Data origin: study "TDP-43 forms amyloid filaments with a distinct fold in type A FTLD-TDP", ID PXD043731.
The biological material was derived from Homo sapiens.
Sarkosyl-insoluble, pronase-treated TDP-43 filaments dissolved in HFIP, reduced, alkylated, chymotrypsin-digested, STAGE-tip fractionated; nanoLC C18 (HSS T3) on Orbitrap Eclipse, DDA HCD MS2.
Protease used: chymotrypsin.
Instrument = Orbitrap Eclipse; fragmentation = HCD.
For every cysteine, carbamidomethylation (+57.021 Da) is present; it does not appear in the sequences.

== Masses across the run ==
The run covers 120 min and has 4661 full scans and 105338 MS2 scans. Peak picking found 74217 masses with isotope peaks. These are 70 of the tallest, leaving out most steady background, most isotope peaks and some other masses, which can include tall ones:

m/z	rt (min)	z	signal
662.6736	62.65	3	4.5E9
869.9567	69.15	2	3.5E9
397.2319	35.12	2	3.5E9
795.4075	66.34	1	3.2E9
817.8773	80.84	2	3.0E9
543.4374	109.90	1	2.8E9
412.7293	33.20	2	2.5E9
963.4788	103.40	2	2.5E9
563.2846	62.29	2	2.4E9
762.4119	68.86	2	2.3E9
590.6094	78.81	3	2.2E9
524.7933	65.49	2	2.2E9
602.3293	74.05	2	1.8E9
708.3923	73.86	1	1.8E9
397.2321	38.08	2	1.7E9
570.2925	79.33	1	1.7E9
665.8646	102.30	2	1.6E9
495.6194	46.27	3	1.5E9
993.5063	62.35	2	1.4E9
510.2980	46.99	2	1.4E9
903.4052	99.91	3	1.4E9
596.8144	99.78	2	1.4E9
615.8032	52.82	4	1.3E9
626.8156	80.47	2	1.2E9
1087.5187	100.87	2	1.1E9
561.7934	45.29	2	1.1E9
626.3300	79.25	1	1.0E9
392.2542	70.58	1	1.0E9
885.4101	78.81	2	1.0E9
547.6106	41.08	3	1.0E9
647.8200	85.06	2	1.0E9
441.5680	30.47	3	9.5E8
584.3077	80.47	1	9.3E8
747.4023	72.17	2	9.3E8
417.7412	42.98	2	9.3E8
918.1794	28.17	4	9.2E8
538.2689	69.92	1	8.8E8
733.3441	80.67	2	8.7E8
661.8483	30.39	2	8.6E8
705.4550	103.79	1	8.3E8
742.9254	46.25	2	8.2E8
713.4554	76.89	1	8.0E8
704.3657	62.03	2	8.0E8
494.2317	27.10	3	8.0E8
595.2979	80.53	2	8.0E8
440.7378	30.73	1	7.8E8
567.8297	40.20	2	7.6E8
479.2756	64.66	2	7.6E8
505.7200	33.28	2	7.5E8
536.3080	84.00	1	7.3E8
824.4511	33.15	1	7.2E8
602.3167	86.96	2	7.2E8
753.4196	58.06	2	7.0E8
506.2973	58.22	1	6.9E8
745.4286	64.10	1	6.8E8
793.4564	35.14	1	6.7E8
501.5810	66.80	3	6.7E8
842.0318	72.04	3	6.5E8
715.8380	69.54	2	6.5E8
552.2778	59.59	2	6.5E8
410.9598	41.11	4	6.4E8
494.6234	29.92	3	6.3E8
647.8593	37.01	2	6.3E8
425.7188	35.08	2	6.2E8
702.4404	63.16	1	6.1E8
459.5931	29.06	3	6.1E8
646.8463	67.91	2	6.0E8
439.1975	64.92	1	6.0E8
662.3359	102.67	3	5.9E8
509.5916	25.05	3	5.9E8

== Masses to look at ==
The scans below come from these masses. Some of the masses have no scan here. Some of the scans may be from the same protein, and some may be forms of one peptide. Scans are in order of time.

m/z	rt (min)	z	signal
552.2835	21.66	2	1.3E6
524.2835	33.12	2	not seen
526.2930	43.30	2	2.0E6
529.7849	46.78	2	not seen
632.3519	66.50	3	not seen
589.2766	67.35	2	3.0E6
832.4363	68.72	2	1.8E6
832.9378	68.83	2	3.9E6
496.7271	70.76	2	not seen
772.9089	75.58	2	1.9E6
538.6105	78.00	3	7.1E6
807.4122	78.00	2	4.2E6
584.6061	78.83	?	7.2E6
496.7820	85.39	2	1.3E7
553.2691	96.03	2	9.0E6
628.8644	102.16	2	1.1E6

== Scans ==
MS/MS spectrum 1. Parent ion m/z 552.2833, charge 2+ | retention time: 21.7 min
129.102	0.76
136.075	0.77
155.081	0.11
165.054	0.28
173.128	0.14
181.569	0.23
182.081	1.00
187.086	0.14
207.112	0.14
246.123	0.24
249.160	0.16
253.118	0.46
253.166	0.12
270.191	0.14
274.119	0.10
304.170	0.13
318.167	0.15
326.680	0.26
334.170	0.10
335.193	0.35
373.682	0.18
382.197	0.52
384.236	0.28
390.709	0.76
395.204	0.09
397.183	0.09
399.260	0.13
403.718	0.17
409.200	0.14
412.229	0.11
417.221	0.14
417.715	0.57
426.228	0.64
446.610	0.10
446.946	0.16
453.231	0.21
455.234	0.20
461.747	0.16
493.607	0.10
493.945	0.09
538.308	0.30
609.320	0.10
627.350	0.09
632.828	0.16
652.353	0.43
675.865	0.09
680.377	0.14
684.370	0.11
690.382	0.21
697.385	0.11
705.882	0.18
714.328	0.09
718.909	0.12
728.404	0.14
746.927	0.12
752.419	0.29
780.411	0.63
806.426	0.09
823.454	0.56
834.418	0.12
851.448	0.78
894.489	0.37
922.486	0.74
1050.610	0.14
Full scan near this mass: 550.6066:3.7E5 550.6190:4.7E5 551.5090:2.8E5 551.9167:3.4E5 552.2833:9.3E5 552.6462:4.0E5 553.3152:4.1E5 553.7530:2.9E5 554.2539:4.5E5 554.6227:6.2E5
Fragment assignments: y1 +Y (182.081), y2 +A (253.118), b2 +LR (270.191), b3 +N (384.236), b5 +PG (538.308), b6 +N (652.353), b6^2+ (326.680), b7 +Q (780.411), b7^2+ (390.709), b8 +A (851.448), b8^2+ (426.228), b9 +A (922.486), b9^2+ (461.747), b2-17 (253.166), b6-17^2+ (318.167), b7-17^2+ (382.197), b8-17 (834.418), b8-18^2+ (417.221), b8-17^2+ (417.715), b9-17^2+ (453.231), a7 (752.419), a8 (823.454), a9 (894.489), PG internal (155.081), PGNQ internal (397.183), immonium Y (136.075)
Ranked matches:
1) LRNPGNQAAY	99%
Source protein: Vinculin (VCL, P18206)

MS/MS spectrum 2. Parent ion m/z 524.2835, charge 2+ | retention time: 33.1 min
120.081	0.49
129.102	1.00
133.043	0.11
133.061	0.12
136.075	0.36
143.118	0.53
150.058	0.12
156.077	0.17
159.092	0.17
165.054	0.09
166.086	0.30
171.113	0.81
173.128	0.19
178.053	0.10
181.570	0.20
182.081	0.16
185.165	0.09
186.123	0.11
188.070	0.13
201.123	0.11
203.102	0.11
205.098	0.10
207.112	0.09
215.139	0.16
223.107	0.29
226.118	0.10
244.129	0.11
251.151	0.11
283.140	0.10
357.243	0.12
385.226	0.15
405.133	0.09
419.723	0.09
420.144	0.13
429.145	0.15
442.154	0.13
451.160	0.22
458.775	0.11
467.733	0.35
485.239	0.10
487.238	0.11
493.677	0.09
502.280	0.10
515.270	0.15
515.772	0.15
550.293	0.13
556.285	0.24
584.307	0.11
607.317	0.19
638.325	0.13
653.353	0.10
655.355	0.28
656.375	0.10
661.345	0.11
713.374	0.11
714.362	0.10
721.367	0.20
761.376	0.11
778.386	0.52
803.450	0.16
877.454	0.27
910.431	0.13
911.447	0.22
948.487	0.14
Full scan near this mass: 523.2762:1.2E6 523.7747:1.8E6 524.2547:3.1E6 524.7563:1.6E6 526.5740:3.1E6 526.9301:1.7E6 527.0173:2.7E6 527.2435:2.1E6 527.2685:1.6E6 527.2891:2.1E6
Fragment assignments: y1 +F (166.086), y2 +G (223.107), y6 (550.293), y7 +G (607.317), y8 +N (721.367), y9 +G (778.386), y10 +V (877.454), y11 +A (948.487), b2 +VA (171.113), y2-18 (205.098), a2 (143.118), parent-18^2+ (515.270), parent-17^2+ (515.772), immonium F (120.081)
Ranked matches:
1) VAVGNGKGAAGF	99%
Source protein: Small ribosomal subunit protein uS5m (MRPS5, P82675)

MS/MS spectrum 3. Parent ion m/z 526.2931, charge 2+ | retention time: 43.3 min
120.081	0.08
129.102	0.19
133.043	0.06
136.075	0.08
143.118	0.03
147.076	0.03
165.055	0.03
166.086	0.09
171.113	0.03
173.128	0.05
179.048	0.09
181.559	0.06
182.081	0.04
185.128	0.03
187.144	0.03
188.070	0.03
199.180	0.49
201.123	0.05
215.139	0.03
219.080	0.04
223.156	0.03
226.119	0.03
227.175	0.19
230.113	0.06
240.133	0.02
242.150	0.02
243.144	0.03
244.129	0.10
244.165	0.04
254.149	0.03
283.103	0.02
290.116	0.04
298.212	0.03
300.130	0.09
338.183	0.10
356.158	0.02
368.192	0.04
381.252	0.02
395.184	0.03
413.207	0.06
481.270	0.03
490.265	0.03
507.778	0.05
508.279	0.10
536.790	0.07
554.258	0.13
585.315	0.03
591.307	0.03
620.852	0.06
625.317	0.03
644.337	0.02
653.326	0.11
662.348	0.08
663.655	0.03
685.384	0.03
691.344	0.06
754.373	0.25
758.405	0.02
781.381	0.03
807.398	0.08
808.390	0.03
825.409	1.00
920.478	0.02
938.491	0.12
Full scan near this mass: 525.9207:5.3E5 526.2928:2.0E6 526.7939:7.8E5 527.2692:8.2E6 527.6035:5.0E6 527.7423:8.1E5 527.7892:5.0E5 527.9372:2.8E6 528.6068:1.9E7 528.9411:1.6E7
Fragment assignments: y1 +Y (182.081), y2 +R (338.183), y4 +TD (554.258), y5 +V (653.326), y6 +T (754.373), y7 +A (825.409), y7^2+ (413.207), y8 +I (938.491), b2 +II (227.175), b3 +A (298.212), y7-18 (807.398), y7-17 (808.390), y8-18 (920.478), b4-18 (381.252), a2 (199.180), TV-28 internal (173.128), IA internal (185.128), TV internal (201.123), immonium Y (136.075)
Ranked matches:
1) IIATVTDRY	99%
Source protein: GRAM domain-containing protein 2B (GRAMD2B, Q96HH9)

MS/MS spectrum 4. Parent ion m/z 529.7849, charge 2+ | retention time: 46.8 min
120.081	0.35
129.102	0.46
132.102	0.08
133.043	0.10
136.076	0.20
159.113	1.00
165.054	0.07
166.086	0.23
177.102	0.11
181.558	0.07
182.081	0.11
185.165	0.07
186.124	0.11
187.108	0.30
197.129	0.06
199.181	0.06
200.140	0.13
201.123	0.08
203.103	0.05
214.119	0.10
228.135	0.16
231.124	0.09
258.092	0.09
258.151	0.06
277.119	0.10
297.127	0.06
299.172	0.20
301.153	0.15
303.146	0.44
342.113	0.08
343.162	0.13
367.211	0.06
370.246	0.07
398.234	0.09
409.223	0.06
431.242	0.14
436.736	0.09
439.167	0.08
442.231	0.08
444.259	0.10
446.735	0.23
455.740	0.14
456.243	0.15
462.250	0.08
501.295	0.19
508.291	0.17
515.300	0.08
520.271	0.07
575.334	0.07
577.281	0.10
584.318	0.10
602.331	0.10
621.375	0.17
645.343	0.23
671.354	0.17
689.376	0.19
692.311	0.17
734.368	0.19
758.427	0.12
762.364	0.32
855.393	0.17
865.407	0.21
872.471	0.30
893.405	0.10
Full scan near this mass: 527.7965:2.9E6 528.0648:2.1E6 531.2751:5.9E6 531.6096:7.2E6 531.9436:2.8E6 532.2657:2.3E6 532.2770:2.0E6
Fragment assignments: y1 +F (166.086), y2 +H (303.146), y3 +K (431.242), y5 +DV (645.343), y6 +L (758.427), y7 +N (872.471), y7^2+ (436.736), b2 +SV (187.108), b3 +N (301.153), a2 (159.113), NLD internal (343.162), VNLD internal (442.231), immonium F (120.081)
Ranked matches:
1) SVNLDVKHF	99%
Source protein: Alpha-crystallin B chain (CRYAB, P02511)

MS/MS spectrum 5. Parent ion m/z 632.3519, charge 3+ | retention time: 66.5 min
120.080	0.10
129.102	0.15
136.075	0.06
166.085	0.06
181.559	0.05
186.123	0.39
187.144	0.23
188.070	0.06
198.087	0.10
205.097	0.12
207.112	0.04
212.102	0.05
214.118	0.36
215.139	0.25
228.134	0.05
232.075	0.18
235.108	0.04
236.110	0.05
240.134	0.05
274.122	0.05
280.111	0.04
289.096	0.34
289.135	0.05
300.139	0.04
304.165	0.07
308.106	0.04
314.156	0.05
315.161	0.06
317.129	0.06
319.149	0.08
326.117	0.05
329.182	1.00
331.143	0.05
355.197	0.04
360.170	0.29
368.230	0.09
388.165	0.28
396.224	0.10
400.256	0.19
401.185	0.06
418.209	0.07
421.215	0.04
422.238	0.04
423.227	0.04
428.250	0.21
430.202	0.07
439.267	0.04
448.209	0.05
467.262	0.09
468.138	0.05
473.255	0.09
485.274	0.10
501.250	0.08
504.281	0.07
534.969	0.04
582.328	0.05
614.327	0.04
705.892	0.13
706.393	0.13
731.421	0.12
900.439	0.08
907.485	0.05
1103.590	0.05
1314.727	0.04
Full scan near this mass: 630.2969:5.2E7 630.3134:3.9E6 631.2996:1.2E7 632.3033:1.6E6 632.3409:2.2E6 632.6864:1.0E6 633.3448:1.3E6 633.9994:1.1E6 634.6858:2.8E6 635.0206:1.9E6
Fragment assignments: y1 +F (166.085), y6 (731.421), y9 +DEK (1103.590), y12^2+ +PPL (705.892), b4 (485.274), b5 +P (582.328), b8 +PLD (907.485), b2-17 (240.134), b2-18^2+ (120.080), b4-18 (467.262), y12^2+ 13C (706.393)
Ranked matches:
1) KQDLPPLDEKPRNVVF	90%
Source protein: Heat shock 70 kDa protein 4L (HSPA4L, O95757)

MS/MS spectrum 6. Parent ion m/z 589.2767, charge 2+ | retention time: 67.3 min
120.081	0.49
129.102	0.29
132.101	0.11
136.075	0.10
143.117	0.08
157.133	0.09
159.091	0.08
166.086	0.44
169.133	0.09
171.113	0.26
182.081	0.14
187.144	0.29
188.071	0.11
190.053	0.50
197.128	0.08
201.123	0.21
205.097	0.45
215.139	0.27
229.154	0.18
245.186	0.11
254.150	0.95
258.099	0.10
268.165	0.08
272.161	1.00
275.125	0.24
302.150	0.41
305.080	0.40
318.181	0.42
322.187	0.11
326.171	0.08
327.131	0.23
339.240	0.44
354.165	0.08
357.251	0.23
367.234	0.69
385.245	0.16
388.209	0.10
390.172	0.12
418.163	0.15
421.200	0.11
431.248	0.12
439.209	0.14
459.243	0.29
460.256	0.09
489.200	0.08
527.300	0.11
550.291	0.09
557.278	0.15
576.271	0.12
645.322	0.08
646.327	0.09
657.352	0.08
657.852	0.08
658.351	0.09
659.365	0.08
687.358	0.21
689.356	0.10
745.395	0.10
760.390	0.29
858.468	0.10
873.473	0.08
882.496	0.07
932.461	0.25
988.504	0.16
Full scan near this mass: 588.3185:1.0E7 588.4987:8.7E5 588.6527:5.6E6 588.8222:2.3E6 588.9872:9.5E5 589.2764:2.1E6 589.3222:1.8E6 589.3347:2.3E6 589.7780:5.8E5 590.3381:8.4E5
Fragment assignments: y1 +W (205.097), y2 +P (302.150), y3 +H (439.209), y4 +H (576.271), y5 +I (689.356), y6 +A (760.390), y7 +I (873.473), y8 +D (988.504), b1 +(ac)-M(ox) (190.053), b2 +D (305.080), b3 +I (418.163), b4 +A (489.200), y3-18 (421.200), b3-64 (354.165), a3 (390.172), parent-64^2+ (557.278), AIH internal (322.187), IHH internal (388.209), AIHH internal (459.243), immonium W (159.091)
Ranked matches:
1) (ac)-M(ox)DIAIHHPW	99%
Source protein: Alpha-crystallin B chain (CRYAB, P02511)

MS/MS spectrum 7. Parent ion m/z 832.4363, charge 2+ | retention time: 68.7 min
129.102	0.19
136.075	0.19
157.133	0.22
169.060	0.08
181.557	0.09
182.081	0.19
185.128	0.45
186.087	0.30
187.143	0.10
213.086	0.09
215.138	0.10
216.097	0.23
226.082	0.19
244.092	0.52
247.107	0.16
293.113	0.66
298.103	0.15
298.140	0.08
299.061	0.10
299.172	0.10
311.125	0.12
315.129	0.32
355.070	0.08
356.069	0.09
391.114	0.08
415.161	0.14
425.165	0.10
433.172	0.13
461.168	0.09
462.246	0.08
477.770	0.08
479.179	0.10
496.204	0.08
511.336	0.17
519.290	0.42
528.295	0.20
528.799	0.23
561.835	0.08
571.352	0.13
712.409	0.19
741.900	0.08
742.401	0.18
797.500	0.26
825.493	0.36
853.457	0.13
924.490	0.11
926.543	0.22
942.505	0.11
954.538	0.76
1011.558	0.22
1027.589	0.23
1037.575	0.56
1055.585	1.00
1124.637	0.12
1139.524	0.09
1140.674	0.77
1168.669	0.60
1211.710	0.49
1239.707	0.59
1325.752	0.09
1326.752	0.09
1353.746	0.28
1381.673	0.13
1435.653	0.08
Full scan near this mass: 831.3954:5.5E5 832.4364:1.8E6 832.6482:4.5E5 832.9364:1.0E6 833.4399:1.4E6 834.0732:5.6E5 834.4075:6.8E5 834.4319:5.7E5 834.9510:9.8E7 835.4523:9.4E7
Fragment assignments: y1 +Y (182.081), y2 +E (311.125), y3 +N (425.165), y4 +A (496.204), b2 +IA (185.128), b5 +VAR (511.336), b8 +SGG (712.409), b9 +I (825.493), b10 +E (954.538), b10^2+ (477.770), b11 +T (1055.585), b11^2+ (528.295), b12 +I (1168.669), b13 +A (1239.707), b14 +N (1353.746), b15^2+ +E (741.900), y2-18 (293.113), y4-17 (479.179), b11-18 (1037.575), b11-18^2+ (519.290), a2 (157.133), a9 (797.500), a10 (926.543), a11 (1027.589), a12 (1140.674), a13 (1211.710), a14 (1325.752), AN internal (186.087), TI-28 internal (187.143), TI internal (215.138), NE-28 internal (216.097), NE-18 internal (226.082), NE internal (244.092), IAN internal (299.172), ANE internal (315.129), immonium Y (136.075), b11^2+ 13C (528.799), a14 13C (1326.752)
Ranked matches:
1) IAVARSGGIETIANEY	99%
Source protein: Heat shock 70 kDa protein 4L (HSPA4L, O95757)

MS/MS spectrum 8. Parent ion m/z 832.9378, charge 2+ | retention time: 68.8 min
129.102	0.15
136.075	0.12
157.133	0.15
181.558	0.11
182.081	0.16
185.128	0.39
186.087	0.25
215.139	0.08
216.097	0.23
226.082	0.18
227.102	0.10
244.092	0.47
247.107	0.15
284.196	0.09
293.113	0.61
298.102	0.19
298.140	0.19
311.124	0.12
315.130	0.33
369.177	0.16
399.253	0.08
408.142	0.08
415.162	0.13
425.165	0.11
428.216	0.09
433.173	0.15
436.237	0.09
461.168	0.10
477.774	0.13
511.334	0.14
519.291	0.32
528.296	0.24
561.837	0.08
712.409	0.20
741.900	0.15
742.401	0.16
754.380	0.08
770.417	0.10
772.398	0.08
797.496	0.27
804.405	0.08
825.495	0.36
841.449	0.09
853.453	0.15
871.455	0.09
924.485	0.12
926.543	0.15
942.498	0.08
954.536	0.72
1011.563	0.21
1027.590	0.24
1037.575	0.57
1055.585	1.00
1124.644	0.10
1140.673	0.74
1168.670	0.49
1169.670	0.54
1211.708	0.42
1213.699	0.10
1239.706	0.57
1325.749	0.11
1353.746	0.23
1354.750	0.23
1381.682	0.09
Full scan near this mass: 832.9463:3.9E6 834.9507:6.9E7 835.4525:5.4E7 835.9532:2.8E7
Fragment assignments: y1 +Y (182.081), y2 +E (311.124), y3 +N (425.165), b2 +IA (185.128), b3 +V (284.196), b5 +AR (511.334), b8 +SGG (712.409), b9 +I (825.495), b10 +E (954.536), b10^2+ (477.774), b11 +T (1055.585), b11^2+ (528.296), b12 +I (1168.670), b13 +A (1239.706), b14 +N (1353.746), b15^2+ +E (741.900), y2-18 (293.113), y3-17 (408.142), b11-18 (1037.575), b11-18^2+ (519.291), a2 (157.133), a9 (797.496), a10 (926.543), a11 (1027.590), a12 (1140.673), a13 (1211.708), a14 (1325.749), AN internal (186.087), TI internal (215.139), NE-28 internal (216.097), NE-18 internal (226.082), NE internal (244.092), ANE internal (315.130), IANE internal (428.216), immonium Y (136.075), b15^2+ 13C (742.401), b12 13C (1169.670), b14 13C (1354.750)
Ranked matches:
1) IAVARSGGIETIANEY with an M+1 precursor	99%
Source protein: Heat shock 70 kDa protein 4L (HSPA4L, O95757)

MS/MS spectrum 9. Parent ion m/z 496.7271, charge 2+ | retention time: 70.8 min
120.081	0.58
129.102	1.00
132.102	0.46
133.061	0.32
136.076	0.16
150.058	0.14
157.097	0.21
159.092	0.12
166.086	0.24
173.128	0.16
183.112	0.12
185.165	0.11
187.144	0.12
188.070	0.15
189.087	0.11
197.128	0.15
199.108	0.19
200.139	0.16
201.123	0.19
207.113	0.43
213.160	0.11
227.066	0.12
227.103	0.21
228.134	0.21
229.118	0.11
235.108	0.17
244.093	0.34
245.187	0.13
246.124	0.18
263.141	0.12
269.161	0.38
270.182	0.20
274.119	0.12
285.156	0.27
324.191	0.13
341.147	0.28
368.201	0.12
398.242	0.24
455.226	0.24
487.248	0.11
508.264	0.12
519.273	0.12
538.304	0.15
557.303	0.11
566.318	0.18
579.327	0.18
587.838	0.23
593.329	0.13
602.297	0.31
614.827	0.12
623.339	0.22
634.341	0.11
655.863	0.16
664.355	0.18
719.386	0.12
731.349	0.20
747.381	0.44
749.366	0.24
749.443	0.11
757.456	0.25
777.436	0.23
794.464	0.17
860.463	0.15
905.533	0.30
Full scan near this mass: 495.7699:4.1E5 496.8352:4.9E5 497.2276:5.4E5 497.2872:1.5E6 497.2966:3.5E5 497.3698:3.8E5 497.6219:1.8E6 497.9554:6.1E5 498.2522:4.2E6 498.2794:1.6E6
Fragment assignments: y1 +L (132.102), y2 +H (269.161), y4 +GE (455.226), y5 +F (602.297), y6 +F (749.366), b2 +DQ (244.093), y6-18 (731.349), b2-17 (227.066), immonium F (120.081)
Ranked matches:
1) DQFFGEHL	98%
Source protein: Alpha-crystallin B chain (CRYAB, P02511)

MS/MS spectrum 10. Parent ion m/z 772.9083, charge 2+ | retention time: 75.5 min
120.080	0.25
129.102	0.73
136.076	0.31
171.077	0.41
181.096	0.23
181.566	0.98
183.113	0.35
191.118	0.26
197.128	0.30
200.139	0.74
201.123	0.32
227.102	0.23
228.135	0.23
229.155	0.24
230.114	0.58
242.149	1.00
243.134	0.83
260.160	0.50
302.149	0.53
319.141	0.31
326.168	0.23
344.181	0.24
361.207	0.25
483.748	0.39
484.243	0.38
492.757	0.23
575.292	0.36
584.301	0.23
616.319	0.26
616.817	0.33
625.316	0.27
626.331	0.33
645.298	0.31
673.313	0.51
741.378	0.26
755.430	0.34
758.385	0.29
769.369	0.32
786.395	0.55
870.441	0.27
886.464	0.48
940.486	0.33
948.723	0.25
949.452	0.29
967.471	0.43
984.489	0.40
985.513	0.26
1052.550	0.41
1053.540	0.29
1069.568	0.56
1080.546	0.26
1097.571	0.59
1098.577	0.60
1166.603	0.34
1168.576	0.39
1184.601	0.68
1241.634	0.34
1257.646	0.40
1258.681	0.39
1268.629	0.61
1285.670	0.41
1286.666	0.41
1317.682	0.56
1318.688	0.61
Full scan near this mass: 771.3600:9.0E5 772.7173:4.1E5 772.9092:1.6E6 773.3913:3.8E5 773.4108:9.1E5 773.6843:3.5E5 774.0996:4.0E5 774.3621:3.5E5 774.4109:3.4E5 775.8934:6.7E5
Fragment assignments: y2 +QL (260.160), y3 +T (361.207), y11 (1317.682), b2 +QV (228.135), b5 +CER (673.313), b6 +I (786.395), b8 +PT (984.489), b8^2+ (492.757), b9 +I (1097.571), b10 +S (1184.601), b11 +T (1285.670), y2-18 (242.149), y2-17 (243.134), y3-17 (344.181), b6-17 (769.369), b8-17 (967.471), b8-18^2+ (483.748), b8-17^2+ (484.243), b9-17 (1080.546), b10-18 (1166.603), b10-17^2+ (584.301), b11-17 (1268.629), a2 (200.139), b9 13C (1098.577), b11 13C (1286.666), y11 13C (1318.688)
Ranked matches:
1) QVCERIPTISTQL	99%
Source protein: Vinculin (VCL, P18206)

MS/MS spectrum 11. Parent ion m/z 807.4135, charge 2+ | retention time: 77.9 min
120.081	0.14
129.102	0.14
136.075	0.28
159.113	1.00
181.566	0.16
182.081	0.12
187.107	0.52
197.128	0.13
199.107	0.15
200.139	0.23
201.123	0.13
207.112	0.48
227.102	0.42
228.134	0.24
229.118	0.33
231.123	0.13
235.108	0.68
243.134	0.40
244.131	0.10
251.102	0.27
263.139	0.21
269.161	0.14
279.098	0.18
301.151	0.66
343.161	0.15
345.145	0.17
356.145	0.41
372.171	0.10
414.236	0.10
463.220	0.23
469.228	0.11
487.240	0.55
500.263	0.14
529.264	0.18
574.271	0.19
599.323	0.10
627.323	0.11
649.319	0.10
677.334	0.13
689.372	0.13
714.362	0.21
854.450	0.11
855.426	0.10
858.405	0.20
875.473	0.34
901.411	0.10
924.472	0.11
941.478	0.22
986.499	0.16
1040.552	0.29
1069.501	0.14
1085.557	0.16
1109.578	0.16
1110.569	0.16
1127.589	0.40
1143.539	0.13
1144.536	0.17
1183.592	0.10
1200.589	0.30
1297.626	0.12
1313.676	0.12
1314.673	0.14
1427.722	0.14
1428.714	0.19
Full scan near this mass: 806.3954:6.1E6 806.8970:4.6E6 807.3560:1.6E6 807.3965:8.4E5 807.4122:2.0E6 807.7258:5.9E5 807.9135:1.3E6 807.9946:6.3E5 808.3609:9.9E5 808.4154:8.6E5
Against scan 4, the neutral mass is about 555.26 Da heavier. The peaks in common include scan 4's b2 and b3. Shifted by that mass: that scan's y2 to 858.405 (y7 here), y3 to 986.499 (y8 here), y5 to 1200.589 (y10 here), y6 to 1313.676 (y11 here), y7 to 1427.722 (y12 here).
Fragment assignments: y4 (487.240), y5 +S (574.271), y7 +HF (858.405), y8 +K (986.499), y9 +V (1085.557), y10 +D (1200.589), y11 +L (1313.676), y12 +N (1427.722), y12^2+ (714.362), b2 +SV (187.107), b3 +N (301.151), b4 +L (414.236), b5 +D (529.264), b9 (1040.552), b10 +S (1127.589), b12^2+ +PE (677.334), y2-18 (243.134), y3-18 (372.171), y4-18 (469.228), b8-18 (875.473), b10-18 (1109.578), b10-17 (1110.569), a2 (159.113), PE-28 internal (199.107), NL-28 internal (200.139), LD-28 internal (201.123), FS-28 internal (207.112), PE internal (227.102), NL internal (228.134), LD internal (229.118), FS internal (235.108), NLD internal (343.161), PEE internal (356.145), KHFS internal (500.263), immonium F (120.081), y11 13C (1314.673), y12 13C (1428.714)
Ranked matches:
1) SVNLDVKHFSPEEL	99%
Source protein: Alpha-crystallin B chain (CRYAB, P02511)

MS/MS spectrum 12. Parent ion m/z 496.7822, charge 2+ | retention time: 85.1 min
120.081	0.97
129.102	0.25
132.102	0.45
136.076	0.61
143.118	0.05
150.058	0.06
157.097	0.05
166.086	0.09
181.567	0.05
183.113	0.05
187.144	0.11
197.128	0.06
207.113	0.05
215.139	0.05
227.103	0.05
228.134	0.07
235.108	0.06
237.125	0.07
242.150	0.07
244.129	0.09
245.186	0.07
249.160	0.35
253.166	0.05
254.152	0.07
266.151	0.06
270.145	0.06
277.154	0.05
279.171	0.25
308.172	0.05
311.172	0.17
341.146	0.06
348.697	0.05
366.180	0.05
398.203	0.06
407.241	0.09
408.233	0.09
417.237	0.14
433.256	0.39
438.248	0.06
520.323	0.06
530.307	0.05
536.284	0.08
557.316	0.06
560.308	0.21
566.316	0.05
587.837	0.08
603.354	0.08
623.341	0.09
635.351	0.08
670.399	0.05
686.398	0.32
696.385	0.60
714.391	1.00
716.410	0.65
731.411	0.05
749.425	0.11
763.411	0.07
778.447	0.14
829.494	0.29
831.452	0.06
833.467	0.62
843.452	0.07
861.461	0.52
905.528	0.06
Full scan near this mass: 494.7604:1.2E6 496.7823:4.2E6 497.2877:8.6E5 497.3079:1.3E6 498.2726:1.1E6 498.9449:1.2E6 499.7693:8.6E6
Fragment assignments: y1 +L (132.102), y2 +F (279.171), y5 +PPS (560.308), y6 +R (716.410), y7 +L (829.494), b2 +YL (277.154), b3 +R (433.256), b4 +P (530.307), b6 +PS (714.391), b7 +F (861.461), b6-18 (696.385), b6-18^2+ (348.697), b7-18 (843.452), a2 (249.160), a6 (686.398), a7 (833.467), SF-28 internal (207.113), SF internal (235.108), RPPS internal (438.248), immonium F (120.081), immonium Y (136.076)
Ranked matches:
1) YLRPPSFL	99%
Source protein: Alpha-crystallin B chain (CRYAB, P02511)

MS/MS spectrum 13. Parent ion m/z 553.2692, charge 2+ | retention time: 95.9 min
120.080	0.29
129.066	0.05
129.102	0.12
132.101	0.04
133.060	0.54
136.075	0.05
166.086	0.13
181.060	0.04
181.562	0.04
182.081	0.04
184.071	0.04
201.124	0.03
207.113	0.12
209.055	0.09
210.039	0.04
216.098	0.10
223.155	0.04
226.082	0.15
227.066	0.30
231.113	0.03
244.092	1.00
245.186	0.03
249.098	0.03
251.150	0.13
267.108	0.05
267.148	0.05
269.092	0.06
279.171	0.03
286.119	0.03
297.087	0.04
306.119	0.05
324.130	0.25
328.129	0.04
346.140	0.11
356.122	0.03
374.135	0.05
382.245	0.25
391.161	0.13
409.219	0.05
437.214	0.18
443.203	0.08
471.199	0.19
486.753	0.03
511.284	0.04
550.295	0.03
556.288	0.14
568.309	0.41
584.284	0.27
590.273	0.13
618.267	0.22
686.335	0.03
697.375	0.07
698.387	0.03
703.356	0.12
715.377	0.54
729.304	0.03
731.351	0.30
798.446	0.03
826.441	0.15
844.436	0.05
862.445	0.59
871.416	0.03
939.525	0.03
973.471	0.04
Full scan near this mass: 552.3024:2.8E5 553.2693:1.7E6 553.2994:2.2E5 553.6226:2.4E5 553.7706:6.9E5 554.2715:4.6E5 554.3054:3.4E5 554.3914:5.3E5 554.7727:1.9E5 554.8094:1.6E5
Relative to scan 9, the neutral mass is about 113.08 Da heavier. The peaks in common include that scan's b2 and y1. Moved by the same mass: scan 9's y2 to 382.245 (y3 here), y4 to 568.309 (y5 here), y5 to 715.377 (y6 here), y6 to 862.445 (y7 here).
Fragment assignments: y1 +L (132.101), y2 +L (245.186), y3 +H (382.245), y4 +E (511.284), y5 +G (568.309), y6 +F (715.377), y7 +F (862.445), b2 +DQ (244.092), b3 +F (391.161), y5-18 (550.295), y7-18 (844.436), y8-17 (973.471), y8-18^2+ (486.753), b2-18 (226.082), b2-17 (227.066), b3-17 (374.135), a2 (216.098), HL-28 internal (223.155), EH-18 internal (249.098), HL internal (251.150), EH internal (267.108), GEH-18 internal (306.119), GEH internal (324.130), GEHL internal (437.214), FGEH internal (471.199), immonium F (120.080)
Ranked matches:
1) DQFFGEHLL	99%
Source protein: Alpha-crystallin B chain (CRYAB, P02511)

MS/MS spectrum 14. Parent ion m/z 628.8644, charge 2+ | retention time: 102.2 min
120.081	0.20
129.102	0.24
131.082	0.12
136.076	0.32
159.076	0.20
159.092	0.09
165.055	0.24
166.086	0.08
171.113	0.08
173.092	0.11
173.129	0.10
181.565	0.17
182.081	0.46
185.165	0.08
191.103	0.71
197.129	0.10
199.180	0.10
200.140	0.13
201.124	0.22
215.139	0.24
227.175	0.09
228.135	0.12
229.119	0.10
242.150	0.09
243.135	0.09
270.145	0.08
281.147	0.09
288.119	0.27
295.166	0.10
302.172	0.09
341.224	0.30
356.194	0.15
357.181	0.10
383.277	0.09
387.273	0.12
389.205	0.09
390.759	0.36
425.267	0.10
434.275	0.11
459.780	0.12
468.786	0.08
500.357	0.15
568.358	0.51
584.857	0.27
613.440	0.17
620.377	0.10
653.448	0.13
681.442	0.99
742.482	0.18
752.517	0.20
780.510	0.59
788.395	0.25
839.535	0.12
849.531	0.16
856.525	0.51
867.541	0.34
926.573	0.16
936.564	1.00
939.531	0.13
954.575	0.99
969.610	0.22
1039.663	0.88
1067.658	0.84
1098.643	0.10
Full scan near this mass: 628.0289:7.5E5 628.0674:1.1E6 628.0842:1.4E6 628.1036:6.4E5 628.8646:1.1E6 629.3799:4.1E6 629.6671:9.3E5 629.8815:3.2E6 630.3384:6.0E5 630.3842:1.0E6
Fragment assignments: y3 +RVL (387.273), y4 +I (500.357), y5 +I (613.440), y6 +E (742.482), y7 +N (856.525), y8 +I (969.610), y9 +E (1098.643), b2 +SA (159.076), b3 +E (288.119), a2 (131.082)
Ranked matches:
1) SAEINEIIRVL	90%
Source protein: Vinculin (VCL, P18206)

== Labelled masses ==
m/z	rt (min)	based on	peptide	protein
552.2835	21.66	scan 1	LRNPGNQAAY	VCL
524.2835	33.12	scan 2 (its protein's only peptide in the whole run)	VAVGNGKGAAGF	MRPS5 (rests on one peptide)
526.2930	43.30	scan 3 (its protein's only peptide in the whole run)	IIATVTDRY	GRAMD2B (rests on one peptide)
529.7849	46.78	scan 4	SVNLDVKHF	CRYAB
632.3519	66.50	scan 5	KQDLPPLDEKPRNVVF	HSPA4L
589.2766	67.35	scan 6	(ac)-M(ox)DIAIHHPW	CRYAB
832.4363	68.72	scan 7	IAVARSGGIETIANEY	HSPA4L
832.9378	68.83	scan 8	IAVARSGGIETIANEY with an M+1 precursor	HSPA4L
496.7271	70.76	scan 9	DQFFGEHL	CRYAB
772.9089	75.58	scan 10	QVCERIPTISTQL	VCL
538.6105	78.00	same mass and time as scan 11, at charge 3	SVNLDVKHFSPEEL	CRYAB
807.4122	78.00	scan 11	SVNLDVKHFSPEEL	CRYAB
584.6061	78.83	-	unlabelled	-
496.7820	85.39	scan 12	YLRPPSFL	CRYAB
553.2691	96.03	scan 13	DQFFGEHLL	CRYAB
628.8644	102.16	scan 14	SAEINEIIRVL	VCL

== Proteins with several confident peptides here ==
- Scans 1, 10 and 14: 3 peptides of Vinculin (VCL, P18206). These scans cover residues 238-248, 683-692 and 1051-1063 of its 1134 residues.
- Scans 4, 6, 9, 11, 12 and 13: 6 peptides of Alpha-crystallin B chain (CRYAB, P02511). These scans cover residues 1-9, 25-33, 48-55 and 76-89 of its 175 residues.
- Scans 5, 7 and 8: 2 peptides of Heat shock 70 kDa protein 4L (HSPA4L, O95757). These scans cover residues 15-30 and 185-200 of its 839 residues.